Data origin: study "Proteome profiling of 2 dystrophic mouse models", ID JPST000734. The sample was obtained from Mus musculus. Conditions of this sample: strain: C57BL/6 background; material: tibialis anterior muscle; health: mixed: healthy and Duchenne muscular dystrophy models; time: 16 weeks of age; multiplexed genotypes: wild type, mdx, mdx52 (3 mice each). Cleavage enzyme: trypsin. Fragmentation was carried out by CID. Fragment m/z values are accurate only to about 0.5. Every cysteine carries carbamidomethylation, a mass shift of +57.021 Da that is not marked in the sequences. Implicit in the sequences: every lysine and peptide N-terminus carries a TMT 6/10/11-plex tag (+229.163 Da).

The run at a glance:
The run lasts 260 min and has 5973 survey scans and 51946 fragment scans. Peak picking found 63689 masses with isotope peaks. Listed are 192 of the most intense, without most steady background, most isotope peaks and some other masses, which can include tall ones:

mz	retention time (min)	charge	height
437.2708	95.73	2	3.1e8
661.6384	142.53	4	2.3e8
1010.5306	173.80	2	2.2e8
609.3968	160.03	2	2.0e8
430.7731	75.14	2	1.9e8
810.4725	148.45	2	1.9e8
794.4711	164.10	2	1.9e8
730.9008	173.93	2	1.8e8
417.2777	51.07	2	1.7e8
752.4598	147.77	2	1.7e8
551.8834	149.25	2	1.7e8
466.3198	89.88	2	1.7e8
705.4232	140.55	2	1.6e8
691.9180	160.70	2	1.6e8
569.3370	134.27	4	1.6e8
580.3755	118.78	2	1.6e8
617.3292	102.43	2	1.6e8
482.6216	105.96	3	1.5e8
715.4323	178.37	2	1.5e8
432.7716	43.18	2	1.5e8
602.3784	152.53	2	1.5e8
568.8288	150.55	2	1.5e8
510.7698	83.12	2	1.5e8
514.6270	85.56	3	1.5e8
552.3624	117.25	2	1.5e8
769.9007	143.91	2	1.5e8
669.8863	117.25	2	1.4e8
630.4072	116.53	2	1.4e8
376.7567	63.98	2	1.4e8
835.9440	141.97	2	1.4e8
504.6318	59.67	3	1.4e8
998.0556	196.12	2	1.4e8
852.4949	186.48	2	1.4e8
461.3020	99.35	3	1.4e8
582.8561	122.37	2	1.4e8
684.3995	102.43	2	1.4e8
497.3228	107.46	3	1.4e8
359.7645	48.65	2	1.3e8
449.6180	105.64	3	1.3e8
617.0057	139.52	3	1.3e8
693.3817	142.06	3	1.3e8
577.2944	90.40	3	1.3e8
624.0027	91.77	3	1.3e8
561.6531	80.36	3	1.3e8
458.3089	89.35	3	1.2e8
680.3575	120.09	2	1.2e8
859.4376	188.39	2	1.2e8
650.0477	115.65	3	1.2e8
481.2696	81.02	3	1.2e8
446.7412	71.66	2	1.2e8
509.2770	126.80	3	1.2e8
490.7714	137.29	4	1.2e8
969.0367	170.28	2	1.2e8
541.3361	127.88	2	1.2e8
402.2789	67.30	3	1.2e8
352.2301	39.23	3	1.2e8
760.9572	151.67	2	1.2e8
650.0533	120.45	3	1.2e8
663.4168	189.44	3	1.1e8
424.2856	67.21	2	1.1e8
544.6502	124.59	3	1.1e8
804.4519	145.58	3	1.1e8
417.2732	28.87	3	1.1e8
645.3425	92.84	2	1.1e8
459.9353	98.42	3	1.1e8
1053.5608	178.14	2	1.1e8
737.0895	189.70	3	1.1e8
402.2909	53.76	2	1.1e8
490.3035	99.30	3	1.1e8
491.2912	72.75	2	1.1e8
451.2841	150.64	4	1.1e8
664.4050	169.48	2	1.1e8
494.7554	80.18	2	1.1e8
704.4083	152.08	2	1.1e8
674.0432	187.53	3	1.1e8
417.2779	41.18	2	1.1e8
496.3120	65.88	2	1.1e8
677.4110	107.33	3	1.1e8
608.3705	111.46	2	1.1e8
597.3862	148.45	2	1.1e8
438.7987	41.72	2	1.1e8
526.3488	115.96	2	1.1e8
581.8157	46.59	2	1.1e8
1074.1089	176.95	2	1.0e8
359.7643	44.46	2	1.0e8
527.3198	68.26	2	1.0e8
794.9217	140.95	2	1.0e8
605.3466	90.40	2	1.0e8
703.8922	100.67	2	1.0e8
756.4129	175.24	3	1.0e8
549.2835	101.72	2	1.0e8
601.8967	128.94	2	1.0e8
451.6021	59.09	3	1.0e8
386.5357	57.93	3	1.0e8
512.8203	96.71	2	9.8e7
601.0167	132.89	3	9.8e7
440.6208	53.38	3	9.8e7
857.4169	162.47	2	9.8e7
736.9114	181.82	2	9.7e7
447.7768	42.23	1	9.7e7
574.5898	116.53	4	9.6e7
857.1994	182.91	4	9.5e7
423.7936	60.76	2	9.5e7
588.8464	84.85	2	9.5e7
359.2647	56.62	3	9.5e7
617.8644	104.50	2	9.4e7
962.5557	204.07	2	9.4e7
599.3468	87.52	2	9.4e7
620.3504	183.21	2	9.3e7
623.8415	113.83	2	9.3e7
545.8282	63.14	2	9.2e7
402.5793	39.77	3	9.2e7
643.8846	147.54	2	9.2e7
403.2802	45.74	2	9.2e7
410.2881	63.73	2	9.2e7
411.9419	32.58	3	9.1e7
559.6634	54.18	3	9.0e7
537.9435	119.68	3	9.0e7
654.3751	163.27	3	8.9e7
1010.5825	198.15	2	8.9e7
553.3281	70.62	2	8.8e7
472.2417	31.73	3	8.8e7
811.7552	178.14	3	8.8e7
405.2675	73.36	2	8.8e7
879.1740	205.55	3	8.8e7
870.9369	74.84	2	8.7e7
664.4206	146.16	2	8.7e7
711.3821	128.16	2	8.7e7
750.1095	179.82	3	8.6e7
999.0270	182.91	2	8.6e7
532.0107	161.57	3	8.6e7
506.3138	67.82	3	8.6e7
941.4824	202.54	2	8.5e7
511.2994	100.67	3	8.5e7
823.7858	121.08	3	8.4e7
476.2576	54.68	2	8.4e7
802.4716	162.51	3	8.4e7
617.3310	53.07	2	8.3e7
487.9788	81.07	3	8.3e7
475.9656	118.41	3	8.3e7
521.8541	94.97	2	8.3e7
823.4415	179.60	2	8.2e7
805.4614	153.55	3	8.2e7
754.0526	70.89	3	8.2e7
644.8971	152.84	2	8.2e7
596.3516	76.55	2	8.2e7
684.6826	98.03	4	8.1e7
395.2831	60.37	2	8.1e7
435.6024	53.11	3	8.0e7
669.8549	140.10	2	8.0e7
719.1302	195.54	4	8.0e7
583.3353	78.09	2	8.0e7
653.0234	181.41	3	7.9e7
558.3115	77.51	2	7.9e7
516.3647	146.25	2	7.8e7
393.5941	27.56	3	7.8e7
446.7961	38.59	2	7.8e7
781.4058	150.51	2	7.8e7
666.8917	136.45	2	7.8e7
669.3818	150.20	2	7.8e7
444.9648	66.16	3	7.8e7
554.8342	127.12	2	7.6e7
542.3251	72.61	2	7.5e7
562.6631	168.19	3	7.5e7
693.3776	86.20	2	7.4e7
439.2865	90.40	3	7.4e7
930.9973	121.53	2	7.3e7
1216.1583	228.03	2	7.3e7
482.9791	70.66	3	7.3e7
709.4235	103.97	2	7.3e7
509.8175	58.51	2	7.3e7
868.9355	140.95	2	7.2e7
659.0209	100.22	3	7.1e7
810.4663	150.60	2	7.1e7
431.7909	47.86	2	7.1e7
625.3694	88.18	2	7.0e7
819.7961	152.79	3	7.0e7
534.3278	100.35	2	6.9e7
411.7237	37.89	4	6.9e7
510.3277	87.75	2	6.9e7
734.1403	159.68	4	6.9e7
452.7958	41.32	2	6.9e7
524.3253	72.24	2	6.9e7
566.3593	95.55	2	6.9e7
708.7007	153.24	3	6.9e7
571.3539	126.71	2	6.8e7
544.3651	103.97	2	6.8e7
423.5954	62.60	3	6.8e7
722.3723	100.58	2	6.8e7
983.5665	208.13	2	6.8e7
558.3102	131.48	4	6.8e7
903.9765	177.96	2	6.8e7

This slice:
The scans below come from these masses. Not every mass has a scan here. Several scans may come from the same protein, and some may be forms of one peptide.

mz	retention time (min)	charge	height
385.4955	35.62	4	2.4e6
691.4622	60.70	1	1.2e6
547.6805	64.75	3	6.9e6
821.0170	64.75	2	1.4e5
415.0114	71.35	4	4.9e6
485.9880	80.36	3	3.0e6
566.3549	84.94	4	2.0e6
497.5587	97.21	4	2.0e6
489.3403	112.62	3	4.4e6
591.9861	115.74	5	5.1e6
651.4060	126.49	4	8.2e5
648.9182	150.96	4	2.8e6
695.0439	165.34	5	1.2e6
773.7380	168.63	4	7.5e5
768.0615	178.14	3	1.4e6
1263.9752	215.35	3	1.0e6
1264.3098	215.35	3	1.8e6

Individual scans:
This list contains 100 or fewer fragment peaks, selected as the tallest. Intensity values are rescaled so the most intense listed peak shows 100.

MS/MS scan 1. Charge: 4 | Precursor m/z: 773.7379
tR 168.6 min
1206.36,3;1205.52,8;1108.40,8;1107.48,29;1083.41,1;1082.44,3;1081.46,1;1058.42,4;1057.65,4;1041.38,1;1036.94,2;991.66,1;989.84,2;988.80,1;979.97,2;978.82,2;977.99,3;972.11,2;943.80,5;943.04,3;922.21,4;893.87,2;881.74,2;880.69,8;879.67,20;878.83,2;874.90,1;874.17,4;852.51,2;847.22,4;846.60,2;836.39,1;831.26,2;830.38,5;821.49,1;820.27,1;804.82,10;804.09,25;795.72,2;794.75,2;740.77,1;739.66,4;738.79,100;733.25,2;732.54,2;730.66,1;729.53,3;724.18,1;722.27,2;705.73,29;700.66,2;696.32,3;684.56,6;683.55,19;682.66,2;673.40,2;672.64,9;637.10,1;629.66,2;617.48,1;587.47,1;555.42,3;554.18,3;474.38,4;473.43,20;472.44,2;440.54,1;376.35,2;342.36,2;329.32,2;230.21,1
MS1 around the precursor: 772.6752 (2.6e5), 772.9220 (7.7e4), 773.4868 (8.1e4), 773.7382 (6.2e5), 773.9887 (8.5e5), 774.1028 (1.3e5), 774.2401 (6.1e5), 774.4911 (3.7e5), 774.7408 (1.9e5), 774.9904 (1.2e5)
ID: VPEPPKKPVPEEVVPVPIPK (high, 99%)
Ion assignments:
- y4^2, 342.36
- y2, 473.43
- y2 isotope, 474.38
- b3, 555.42
- b12^3, 672.64
- y4, 683.55
- y4 isotope, 684.56
- b13^3, 705.73
- b14^3, 738.79
- b16^3, 804.09
- y6, 879.67
- y6 isotope, 880.69
- b11^2, 943.80
- b13^2, 1057.65
- b14^2, 1107.48
- b16^2, 1205.52

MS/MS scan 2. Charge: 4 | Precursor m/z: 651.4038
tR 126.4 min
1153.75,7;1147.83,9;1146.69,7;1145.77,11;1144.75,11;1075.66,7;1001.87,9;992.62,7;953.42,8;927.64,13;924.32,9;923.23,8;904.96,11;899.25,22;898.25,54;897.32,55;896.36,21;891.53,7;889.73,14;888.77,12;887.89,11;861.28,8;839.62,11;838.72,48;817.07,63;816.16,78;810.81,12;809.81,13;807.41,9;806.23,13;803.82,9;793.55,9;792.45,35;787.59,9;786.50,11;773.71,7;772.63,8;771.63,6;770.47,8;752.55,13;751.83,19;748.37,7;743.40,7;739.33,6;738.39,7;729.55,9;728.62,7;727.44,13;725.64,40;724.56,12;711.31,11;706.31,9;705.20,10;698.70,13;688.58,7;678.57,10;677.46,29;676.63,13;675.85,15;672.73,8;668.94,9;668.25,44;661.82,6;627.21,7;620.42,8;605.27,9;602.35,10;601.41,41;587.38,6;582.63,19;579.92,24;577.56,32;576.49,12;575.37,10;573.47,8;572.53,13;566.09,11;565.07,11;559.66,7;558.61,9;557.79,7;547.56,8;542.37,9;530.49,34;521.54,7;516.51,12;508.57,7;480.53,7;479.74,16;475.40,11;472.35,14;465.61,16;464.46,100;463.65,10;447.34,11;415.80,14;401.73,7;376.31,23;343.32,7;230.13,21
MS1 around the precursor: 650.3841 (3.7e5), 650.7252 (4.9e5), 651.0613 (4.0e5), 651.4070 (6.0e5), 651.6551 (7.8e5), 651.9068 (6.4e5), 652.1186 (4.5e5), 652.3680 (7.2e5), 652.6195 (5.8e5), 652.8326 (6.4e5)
ID: IEEPPPTKVPEPPKK (high, 99%)
Ion assignments:
- b1, 343.32
- y1, 376.31
- y4^2, 464.46
- b2, 472.35
- y6^2, 577.56
- b3, 601.41
- b3 isotope, 602.35
- y7^2, 627.21
- y12^3, 668.25
- b8^2, 675.85
- b9^2, 725.64
- b11^2, 838.72
- y10^2, 904.96
- y4, 927.64
- y11^2, 953.42
- y12-18^2, 992.62
- y12^2, 1001.87
- y6, 1153.75

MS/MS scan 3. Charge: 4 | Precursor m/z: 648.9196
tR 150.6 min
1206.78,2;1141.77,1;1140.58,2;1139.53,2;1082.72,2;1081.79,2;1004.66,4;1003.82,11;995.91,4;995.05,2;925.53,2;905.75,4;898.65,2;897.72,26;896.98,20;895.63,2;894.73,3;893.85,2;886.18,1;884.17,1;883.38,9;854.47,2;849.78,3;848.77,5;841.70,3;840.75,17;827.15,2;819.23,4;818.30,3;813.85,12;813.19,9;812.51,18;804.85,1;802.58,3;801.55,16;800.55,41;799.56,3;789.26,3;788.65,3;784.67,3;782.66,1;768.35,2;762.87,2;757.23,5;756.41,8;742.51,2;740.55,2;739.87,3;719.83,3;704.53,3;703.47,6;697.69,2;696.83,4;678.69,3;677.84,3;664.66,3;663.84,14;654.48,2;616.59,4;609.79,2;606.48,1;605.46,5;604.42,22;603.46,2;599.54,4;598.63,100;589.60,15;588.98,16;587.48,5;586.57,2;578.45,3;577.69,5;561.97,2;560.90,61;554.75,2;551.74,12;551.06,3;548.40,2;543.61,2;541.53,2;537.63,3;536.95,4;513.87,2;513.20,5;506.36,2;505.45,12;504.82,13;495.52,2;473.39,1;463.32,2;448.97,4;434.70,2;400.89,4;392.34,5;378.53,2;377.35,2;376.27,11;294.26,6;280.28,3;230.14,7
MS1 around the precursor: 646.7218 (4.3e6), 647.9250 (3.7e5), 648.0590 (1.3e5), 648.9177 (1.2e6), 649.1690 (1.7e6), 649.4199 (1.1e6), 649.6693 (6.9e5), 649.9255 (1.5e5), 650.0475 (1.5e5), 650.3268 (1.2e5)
ID: KPVIEEKPAIPVVEK (high, 99%)
Ion assignments:
- y1, 376.27
- y1 isotope, 377.35
- y2, 505.45
- y2 isotope, 506.36
- b9^3, 560.90
- b1, 587.48
- b10^3, 598.63
- y3, 604.42
- y3 isotope, 605.46
- y4, 703.47
- y4 isotope, 704.53
- b7^2, 756.41
- y10^2, 784.67
- y5, 800.55
- y5 isotope, 801.55
- b9^2, 840.75
- y12^2, 905.75
- y14^2, 1003.82
- y8, 1081.79

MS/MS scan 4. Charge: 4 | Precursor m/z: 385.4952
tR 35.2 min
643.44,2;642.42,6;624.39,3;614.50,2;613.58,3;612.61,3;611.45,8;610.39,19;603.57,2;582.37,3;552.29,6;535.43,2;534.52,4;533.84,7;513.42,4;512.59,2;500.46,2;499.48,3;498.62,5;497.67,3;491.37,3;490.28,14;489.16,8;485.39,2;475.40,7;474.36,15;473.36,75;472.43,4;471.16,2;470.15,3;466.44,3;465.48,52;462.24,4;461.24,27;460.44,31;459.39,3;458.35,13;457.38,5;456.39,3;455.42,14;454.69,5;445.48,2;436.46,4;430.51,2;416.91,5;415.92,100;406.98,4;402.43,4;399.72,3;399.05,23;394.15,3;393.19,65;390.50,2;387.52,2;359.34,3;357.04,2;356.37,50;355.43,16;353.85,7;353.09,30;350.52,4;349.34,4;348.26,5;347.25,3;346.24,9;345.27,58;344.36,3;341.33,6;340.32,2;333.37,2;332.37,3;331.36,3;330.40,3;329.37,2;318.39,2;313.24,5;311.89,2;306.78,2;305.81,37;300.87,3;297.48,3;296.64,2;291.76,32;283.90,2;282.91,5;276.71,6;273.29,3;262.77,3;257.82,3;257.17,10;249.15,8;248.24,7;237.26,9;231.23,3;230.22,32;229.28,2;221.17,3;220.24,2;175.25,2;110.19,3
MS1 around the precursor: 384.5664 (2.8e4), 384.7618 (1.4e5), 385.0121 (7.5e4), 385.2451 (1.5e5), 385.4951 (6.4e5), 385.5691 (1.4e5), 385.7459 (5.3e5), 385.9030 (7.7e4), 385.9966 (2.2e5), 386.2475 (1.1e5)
ID: DQHVKPK (high, 99%)
Ion assignments:
- Imm-H, 110.19
- y2^2 or b2^2, 237.26
- b3^2, 305.81
- b1, 345.27
- b4^2, 355.43
- y5^3 or b5^3, 356.37
- y6^3, 399.05
- y3^2, 415.92
- y2-18 or b2-18, 455.42
- y4^2, 465.48
- y2 or b2, 473.36
- b3, 610.39
- b3 isotope, 611.45

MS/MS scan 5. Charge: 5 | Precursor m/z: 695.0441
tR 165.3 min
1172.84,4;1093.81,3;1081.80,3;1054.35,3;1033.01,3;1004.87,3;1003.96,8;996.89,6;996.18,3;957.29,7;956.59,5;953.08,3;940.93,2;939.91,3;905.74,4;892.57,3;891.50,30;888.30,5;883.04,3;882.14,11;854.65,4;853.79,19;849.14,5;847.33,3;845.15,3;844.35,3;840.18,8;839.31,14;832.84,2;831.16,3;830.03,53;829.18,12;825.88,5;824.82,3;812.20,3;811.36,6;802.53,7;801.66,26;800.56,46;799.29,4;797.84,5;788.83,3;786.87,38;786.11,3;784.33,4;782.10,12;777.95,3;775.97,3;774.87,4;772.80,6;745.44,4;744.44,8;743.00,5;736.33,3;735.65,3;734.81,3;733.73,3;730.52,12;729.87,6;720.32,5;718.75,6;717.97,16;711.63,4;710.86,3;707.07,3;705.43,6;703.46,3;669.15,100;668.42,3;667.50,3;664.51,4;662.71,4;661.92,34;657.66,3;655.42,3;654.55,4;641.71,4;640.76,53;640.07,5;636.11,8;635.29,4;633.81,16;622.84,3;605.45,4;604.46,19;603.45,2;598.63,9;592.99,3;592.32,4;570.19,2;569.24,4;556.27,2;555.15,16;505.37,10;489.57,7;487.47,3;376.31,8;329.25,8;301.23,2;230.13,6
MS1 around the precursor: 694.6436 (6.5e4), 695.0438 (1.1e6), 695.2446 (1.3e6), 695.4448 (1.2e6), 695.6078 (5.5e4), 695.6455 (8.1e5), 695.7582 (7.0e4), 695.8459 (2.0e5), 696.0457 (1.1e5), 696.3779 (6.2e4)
Compared with scan 3, this peptide measures about 878.53 Da heavier. The peaks in common include that scan's y1, y2, y3, y4, y5 and y8. Shifted by that mass, divided by the ion's charge: that scan's b9^3 to 853.79 (b15^3 here), b10^3 to 891.50 (b16^3 here).
ID: VPEVPKKPVIEEKPAIPVVEK (high, 99%)
Ion assignments:
- a1, 301.23
- b1, 329.25
- y1, 376.31
- y2, 505.37
- b6^2, 555.15
- y3, 604.46
- y3 isotope, 605.45
- y4, 703.46
- b8^2, 782.10
- y5, 800.56
- y5 isotope, 801.66
- b14^3, 830.03
- y11^2, 849.14
- b15^3, 853.79
- b16^3, 891.50
- y8, 1081.80

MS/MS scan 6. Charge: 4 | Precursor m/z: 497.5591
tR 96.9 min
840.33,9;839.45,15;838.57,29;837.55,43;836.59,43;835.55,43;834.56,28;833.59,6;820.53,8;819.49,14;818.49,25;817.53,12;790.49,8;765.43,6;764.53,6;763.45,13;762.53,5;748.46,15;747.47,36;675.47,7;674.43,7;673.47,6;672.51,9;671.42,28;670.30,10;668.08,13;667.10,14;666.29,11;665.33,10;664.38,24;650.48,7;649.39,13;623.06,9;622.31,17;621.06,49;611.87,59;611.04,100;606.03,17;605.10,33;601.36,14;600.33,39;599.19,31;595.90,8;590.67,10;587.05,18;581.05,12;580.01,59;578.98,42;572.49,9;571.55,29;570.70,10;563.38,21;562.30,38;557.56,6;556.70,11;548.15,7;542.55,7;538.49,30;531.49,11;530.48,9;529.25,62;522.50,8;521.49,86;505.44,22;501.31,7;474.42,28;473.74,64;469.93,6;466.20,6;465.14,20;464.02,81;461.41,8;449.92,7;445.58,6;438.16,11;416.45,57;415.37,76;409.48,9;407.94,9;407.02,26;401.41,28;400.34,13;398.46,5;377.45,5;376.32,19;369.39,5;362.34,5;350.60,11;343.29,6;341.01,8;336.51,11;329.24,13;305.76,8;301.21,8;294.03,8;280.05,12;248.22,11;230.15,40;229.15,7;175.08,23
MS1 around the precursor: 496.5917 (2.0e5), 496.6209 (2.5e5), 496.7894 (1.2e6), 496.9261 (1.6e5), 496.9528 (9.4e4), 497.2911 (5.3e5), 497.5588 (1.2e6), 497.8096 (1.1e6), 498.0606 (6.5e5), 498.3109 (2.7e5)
ID: KLEPN(deam)DKVVTR (high, 98%)
Ion assignments:
- y1, 175.08
- b3^2, 415.37
- b4^2, 464.02
- y6^2, 473.74
- b5^2, 521.49
- y7^2, 531.49
- b6^2, 578.98
- y8^2, 580.01
- b10^3, 605.10

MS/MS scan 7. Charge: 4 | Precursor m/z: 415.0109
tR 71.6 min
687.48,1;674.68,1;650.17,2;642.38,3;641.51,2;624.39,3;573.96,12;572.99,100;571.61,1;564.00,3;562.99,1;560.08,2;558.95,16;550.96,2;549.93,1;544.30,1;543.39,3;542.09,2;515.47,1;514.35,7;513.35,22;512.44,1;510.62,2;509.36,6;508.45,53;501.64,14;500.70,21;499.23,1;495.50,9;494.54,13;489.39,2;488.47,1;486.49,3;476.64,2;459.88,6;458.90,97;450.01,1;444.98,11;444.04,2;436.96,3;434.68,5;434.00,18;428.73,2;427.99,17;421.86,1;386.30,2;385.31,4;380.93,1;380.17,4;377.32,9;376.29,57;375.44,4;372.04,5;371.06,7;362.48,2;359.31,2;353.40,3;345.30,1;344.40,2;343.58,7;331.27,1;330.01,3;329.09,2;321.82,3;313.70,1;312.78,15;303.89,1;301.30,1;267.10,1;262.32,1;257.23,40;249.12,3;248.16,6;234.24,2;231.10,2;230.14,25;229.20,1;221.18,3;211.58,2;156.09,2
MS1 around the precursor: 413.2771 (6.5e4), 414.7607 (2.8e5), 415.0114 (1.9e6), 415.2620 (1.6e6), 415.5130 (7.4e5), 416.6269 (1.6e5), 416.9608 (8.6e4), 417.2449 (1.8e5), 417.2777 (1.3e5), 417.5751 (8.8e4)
ID: VKTEVEHK (high, 99%)
Ion assignments:
- y2^2, 257.23
- b1, 329.09
- y1, 376.29
- y1 isotope, 377.32
- b7^3, 427.99
- b4^2, 458.90
- y6^2, 486.49
- b5^2, 508.45
- y2, 513.35
- y2 isotope, 514.35
- b6^2, 572.99
- y3-18, 624.39
- y3, 642.38

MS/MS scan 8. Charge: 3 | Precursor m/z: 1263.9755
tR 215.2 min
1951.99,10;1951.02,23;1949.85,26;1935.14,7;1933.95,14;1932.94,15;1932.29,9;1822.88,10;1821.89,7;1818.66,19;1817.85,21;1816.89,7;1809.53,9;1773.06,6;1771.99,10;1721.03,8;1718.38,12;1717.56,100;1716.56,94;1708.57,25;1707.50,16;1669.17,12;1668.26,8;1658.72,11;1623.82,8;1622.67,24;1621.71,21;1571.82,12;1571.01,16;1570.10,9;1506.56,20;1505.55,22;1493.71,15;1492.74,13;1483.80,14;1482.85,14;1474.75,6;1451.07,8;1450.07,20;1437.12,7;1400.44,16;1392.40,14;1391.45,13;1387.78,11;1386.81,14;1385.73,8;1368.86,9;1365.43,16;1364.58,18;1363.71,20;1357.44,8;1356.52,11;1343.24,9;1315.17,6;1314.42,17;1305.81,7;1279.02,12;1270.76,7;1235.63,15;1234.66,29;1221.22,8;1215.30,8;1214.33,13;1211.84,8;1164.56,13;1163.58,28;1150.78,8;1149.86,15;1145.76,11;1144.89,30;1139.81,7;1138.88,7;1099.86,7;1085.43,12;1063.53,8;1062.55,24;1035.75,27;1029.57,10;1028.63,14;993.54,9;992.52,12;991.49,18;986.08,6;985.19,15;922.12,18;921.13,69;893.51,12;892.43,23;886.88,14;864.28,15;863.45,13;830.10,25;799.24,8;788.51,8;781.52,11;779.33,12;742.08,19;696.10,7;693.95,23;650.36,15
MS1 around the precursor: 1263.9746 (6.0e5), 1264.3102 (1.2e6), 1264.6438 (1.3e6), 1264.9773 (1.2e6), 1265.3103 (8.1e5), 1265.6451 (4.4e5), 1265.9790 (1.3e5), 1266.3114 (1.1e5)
ID: EPPVEFTKPLEDQTVEEEATAVLECEVSR (high, 99%)
Ion assignments:
- y5, 650.36
- b8^2, 693.95
- y6, 779.33
- b5, 781.52
- b10^2, 799.24
- y7, 892.43
- y7 isotope, 893.51
- b12^2 or y22^3, 921.13
- b13^2, 985.19
- y8, 991.49
- y8 isotope, 992.52
- b14^2, 1035.75
- y9, 1062.55
- y9 isotope, 1063.53
- b15^2, 1085.43
- b16^2, 1149.86
- y10, 1163.58
- y10 isotope, 1164.56
- b17^2, 1214.33
- y11, 1234.66
- y11 isotope, 1235.63
- b18^2, 1279.02
- b19^2, 1314.42
- y12, 1363.71
- y12 isotope, 1364.58
- b8, 1386.81
- b8 isotope, 1387.78
- b21^2, 1400.44
- b22^2, 1450.07
- y13-18, 1474.75
- y13, 1492.74
- y13 isotope, 1493.71
- y24^2, 1505.55
- b24^2, 1571.01
- y14, 1621.71
- y14 isotope, 1622.67
- y27^2, 1668.26
- y28^2, 1716.56
- y16, 1821.89
- y17-17, 1932.94
- y17-17 isotope, 1933.95
- y17, 1949.85

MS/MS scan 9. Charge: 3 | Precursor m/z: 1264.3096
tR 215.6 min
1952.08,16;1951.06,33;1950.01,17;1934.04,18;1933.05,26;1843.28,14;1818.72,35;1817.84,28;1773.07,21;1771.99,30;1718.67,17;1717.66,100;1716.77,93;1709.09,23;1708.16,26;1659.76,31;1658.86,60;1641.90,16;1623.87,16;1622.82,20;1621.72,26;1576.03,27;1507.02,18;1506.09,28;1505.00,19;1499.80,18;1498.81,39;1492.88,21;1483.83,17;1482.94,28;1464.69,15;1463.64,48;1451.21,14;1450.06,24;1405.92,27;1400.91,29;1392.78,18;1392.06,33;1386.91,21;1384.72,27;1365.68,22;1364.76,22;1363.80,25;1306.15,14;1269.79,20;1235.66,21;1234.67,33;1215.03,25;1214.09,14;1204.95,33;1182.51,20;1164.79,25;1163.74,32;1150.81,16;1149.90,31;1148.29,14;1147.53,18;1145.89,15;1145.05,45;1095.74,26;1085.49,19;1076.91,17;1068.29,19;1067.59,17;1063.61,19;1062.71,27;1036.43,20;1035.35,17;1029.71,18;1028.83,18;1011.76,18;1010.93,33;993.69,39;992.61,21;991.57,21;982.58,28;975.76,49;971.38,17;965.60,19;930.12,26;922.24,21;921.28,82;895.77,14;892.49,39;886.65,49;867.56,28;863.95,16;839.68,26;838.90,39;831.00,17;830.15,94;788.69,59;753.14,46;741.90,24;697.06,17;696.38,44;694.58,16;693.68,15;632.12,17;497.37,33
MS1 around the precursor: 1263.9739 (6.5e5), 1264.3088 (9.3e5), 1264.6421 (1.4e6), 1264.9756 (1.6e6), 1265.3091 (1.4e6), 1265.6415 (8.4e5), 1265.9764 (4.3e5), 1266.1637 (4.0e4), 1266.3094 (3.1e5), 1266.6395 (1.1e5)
ID: EPPVEFTKPLEDQTVEEEATAVLECEVSR selected as M+1 (fairly high, 85%)
Ion assignments:
- y7, 892.49
- b12^2 or y22^3, 921.28
- y17^2, 975.76
- y8, 991.57
- y9, 1062.71
- y9 isotope, 1063.61
- b15^2, 1085.49
- y28^3 or y20-18^2, 1145.05
- b16^2, 1149.90
- y10, 1163.74
- y10 isotope, 1164.79
- b17^2, 1214.09
- y11, 1234.67
- y11 isotope, 1235.66
- b18-18^2, 1269.79
- y12, 1363.80
- b8, 1386.91
- b22^2, 1450.06
- y13, 1492.88
- y14, 1621.72
- y14 isotope, 1622.82
- b25-18^2, 1641.90
- y28^2, 1716.77
- y17, 1950.01
- b13-18, 1951.06
- b13-18 isotope, 1952.08

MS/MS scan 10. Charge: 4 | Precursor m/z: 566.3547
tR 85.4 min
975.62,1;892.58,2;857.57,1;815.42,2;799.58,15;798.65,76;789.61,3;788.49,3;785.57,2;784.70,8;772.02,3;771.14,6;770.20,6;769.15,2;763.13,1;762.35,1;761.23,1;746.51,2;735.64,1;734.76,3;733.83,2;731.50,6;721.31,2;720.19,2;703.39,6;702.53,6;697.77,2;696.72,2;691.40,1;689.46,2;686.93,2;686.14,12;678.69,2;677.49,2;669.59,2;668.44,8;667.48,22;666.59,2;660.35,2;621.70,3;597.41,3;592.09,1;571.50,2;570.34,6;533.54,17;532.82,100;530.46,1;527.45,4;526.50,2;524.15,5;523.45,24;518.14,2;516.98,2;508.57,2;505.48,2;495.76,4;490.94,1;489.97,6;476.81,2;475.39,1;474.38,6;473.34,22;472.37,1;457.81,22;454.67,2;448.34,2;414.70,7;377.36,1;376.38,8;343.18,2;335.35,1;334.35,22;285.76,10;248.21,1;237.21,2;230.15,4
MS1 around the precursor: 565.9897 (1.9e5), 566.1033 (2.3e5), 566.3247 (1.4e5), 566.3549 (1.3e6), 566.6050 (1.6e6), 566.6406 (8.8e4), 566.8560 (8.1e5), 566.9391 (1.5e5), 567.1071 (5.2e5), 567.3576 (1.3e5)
ID: AKKPEEPQPPPK (high, 99%)
Ion assignments:
- y2^2, 237.21
- y3^2, 285.76
- y4^2, 334.35
- y1, 376.38
- y1 isotope, 377.36
- b6^3, 457.81
- y2, 473.34
- y2 isotope, 474.38
- b8^3, 532.82
- y3, 570.34
- y3 isotope, 571.50
- y4, 667.48
- y4 isotope, 668.44
- b6^2, 686.14
- b7^2, 734.76
- b8^2, 798.65

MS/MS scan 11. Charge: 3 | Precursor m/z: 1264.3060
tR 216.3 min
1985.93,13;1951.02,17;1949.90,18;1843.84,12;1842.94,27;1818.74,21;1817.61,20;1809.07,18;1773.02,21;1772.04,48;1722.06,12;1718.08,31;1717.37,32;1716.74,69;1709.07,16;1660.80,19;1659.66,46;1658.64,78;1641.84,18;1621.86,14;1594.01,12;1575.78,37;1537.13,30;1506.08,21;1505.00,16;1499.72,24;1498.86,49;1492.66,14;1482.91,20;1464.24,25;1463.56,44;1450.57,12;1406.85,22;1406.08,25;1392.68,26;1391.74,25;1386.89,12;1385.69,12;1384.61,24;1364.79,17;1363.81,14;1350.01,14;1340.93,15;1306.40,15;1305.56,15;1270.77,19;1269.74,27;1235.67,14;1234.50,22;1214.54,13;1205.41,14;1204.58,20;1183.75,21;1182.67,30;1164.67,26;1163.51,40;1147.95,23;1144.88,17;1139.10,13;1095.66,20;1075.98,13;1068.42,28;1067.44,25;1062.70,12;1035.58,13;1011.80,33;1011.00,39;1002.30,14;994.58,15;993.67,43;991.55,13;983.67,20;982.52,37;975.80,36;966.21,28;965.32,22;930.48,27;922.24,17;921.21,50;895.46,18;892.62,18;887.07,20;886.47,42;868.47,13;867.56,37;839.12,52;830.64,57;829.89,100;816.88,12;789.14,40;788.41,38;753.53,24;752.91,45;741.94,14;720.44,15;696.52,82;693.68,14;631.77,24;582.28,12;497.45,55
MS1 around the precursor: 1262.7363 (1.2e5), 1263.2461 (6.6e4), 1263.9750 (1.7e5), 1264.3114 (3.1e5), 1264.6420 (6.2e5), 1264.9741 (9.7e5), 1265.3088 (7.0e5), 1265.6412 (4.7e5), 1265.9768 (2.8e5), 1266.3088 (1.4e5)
ID: EPPVEFTKPLEDQTVEEEATAVLECEVSR selected as M+1 (medium, 80%) or EPPVEFTKPLEDQ(deam)TVEEEATAVLECEVSR (very low, 10%)
The extra dalton could be deamidation or an isotope peak.
Ion assignments (first sequence):
- y10^2, 582.28
- y7, 892.62
- b12^2 or y22^3, 921.21
- y17^2, 975.80
- y8, 991.55
- b14^2, 1035.58
- y9, 1062.70
- y28^3 or y20-18^2, 1144.88
- y10, 1163.51
- y10 isotope, 1164.67
- b17^2, 1214.54
- y11, 1234.50
- y11 isotope, 1235.67
- b18-18^2, 1269.74
- y12, 1363.81
- b20^2, 1364.79
- y13, 1492.66
- y14, 1621.86
- b25-18^2, 1641.84
- y28^2, 1716.74
- y17, 1949.90

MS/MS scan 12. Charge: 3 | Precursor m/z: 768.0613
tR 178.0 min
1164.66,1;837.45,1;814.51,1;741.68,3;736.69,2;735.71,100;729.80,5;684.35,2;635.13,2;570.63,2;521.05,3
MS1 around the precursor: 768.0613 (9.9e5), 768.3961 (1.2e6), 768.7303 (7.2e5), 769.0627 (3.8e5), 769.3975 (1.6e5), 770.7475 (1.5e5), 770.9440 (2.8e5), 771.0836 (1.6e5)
ID: LVRPLYS(ph)VEVMETETAR (medium, 80%)
Ion assignments:
- b7-98^2, 521.05
- b9-98^2, 635.13
- precursor-98^3, 735.71
- b12-98^2, 814.51
- y7, 837.45
- y10, 1164.66

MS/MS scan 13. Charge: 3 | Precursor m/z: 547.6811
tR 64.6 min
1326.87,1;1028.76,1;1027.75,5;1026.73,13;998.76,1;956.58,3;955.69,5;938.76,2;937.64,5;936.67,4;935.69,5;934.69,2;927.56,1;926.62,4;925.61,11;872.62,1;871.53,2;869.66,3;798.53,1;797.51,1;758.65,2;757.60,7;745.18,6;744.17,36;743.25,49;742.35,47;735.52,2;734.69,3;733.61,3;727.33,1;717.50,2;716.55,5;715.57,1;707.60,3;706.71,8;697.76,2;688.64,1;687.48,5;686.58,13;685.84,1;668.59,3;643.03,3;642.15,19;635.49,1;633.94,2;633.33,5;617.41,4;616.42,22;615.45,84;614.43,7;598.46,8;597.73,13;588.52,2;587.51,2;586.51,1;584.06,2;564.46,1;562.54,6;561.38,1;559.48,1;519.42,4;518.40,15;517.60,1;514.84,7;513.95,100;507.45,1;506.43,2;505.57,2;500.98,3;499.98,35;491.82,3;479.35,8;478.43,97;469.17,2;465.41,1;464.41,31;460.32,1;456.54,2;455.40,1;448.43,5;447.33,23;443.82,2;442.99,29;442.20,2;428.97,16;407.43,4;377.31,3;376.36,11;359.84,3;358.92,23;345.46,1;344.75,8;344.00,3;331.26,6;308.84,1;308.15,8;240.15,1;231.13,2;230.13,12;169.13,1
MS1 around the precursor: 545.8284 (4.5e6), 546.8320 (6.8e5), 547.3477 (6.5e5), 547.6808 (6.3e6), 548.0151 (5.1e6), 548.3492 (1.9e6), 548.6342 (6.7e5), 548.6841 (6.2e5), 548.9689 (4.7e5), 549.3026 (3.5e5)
ID: EKPAAAPAAK (high, 99%)
Ion assignments:
- a1, 331.26
- y5^2, 344.00
- b2^2, 358.92
- y1, 376.36
- y1 isotope, 377.31
- b3^2, 407.43
- b4^2, 442.99
- y2, 447.33
- y2 isotope, 448.43
- b5^2, 478.43
- b6^2, 513.95
- y3, 518.40
- y3 isotope, 519.42
- b7^2, 562.54
- b8^2, 597.73
- y4, 615.45
- y4 isotope, 616.42
- y9^2, 642.15
- y5, 686.58
- y5 isotope, 687.48
- b2, 716.55
- b2 isotope, 717.50
- y6, 757.60
- y6 isotope, 758.65
- y8, 925.61
- y8 isotope, 926.62
- b5-18, 937.64
- b5-18 isotope, 938.76
- b5, 955.69
- b5 isotope, 956.58
- b6, 1026.73
- b6 isotope, 1027.75

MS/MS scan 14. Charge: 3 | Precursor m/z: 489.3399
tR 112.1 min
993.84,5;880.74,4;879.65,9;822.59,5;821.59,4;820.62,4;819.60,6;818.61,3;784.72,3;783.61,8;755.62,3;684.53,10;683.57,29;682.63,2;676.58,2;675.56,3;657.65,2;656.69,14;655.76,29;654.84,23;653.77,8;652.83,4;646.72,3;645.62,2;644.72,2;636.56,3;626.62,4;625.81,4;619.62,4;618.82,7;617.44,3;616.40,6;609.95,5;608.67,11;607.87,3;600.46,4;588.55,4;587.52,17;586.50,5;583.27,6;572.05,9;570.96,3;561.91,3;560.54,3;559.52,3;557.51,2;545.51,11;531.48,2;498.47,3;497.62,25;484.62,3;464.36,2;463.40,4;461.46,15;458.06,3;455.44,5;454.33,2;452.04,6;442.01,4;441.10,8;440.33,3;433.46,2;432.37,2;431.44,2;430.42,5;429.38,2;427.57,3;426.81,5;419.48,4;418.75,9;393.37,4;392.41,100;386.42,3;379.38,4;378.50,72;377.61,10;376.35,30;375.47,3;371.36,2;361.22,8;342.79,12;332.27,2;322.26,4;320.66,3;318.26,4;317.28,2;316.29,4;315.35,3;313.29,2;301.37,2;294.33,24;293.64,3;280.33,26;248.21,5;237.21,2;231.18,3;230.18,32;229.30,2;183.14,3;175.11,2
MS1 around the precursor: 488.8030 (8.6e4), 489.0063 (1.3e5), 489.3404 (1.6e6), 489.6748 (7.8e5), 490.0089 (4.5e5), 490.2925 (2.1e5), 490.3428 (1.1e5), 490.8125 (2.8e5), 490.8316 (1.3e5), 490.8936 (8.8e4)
ID: KPVPIPK (high, 99%)
Ion assignments:
- y1, 376.35
- b5^2, 497.62
- a1, 559.52
- y3, 586.50
- b1, 587.52
- b1 isotope, 588.55
- y4, 683.57
- a3, 755.62
- b3, 783.61
- b3 isotope, 784.72
- y6, 879.65
- b5, 993.84

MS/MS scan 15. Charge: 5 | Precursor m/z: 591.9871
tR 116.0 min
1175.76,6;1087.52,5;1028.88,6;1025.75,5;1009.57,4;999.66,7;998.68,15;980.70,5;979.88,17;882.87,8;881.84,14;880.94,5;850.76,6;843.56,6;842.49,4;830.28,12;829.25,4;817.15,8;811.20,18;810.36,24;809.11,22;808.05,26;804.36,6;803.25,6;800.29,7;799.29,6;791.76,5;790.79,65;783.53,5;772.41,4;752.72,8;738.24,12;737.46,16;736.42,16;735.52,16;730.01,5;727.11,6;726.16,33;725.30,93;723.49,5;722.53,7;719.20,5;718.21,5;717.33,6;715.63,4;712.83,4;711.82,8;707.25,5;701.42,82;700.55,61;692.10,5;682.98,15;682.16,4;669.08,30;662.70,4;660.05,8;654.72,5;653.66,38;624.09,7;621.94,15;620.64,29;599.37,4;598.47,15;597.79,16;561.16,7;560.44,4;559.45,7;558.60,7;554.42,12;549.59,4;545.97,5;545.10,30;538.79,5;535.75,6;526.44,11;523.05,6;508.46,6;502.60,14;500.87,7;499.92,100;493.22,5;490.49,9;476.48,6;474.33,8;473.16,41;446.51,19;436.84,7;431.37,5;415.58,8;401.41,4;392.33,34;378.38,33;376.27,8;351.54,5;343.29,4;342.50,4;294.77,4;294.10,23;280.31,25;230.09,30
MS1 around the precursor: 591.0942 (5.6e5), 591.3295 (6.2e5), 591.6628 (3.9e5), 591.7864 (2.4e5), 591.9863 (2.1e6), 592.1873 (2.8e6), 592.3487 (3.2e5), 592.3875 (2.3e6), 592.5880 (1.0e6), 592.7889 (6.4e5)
ID: KPVPVKPAQEPVPAKPK (high, 99%)
Ion assignments:
- b1^2, 294.10
- y1, 376.27
- b3^2, 392.33
- y2, 473.16
- y2 isotope, 474.33
- b5^2, 490.49
- y5^2, 499.92
- b8^3 or y10-18^3, 502.60
- b9^3, 545.10
- b11^3, 620.64
- b12^3 or y8-18^2, 653.66
- b6^2, 669.08
- y14^3, 725.30
- b3, 783.53
- y16^3, 790.79
- b9-18^2, 808.05
- y11^2, 810.36
- b9^2, 817.15
- b10^2, 881.84
- b12^2 or b5, 979.88
- y5, 998.68
- y5 isotope, 999.66

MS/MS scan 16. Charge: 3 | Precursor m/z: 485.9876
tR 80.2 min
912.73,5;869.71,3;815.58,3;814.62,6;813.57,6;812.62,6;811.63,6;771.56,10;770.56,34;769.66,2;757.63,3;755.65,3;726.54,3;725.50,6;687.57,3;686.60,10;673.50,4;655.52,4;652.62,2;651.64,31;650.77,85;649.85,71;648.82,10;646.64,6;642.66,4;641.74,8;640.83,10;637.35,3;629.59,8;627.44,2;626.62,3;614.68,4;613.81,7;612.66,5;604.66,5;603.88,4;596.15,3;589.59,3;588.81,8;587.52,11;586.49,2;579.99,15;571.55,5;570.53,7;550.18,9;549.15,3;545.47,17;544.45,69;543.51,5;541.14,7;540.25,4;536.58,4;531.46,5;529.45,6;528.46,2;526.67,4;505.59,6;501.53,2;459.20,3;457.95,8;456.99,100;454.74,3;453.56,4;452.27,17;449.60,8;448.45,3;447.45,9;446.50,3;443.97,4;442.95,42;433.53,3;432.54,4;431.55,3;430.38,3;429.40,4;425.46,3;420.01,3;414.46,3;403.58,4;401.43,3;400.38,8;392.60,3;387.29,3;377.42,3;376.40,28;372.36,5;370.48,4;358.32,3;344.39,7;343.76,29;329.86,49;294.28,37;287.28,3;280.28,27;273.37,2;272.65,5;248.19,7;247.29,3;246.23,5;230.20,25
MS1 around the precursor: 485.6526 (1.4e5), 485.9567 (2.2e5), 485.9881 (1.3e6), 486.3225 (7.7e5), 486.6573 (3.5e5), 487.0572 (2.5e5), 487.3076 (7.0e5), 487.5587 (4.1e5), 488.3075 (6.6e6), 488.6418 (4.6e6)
ID: KVPEPAK (high, 99%)
Ion assignments:
- b1^2, 294.28
- b2^2, 343.76
- y1, 376.40
- y1 isotope, 377.42
- y2, 447.45
- y2 isotope, 448.45
- b4^2, 456.99
- y3, 544.45
- y3 isotope, 545.47
- b1, 587.52
- y4, 673.50
- b2, 686.60
- b2 isotope, 687.57
- a3, 755.65
- y5, 770.56
- y5 isotope, 771.56
- y6, 869.71
- b4, 912.73

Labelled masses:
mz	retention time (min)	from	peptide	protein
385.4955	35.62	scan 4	DQHVKPK	Ttn
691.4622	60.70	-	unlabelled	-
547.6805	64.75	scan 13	EKPAAAPAAK	Ttn
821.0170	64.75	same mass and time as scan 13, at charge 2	EKPAAAPAAK	Ttn
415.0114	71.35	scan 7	VKTEVEHK	Ttn
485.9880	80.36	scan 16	KVPEPAK	Ttn
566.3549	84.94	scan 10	AKKPEEPQPPPK	Ttn
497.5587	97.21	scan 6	KLEPN(deam)DKVVTR	Ttn
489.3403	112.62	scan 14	KPVPIPK	Ttn
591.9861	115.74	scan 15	KPVPVKPAQEPVPAKPK	Ttn
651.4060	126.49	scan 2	IEEPPPTKVPEPPKK	Ttn
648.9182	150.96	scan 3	KPVIEEKPAIPVVEK	Ttn
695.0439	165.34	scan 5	VPEVPKKPVIEEKPAIPVVEK	Ttn
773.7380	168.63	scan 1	VPEPPKKPVPEEVVPVPIPK	Ttn
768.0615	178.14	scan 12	LVRPLYS(ph)VEVMETETAR (uncertain)	Ttn, if the peptide is right
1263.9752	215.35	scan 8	EPPVEFTKPLEDQTVEEEATAVLECEVSR	Ttn
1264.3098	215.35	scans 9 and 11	EPPVEFTKPLEDQTVEEEATAVLECEVSR selected as M+1	Ttn

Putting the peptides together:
- Scans 1, 2, 3, 4, 5, 6, 7, 8, 9, 10, 11, 13, 14, 15 and 16: 13 peptides of Titin (Ttn, A2ASS6). These scans cover residues 9325-9334, 9678-9685, 10174-10193, 10215-10221, 10447-10461, 10665-10681, 12435-12455, 12763-12774, 12790-12796, 13103-13109, 14023-14033 and 14071-14099 of its 35213 residues. Scan 12 may belong here too.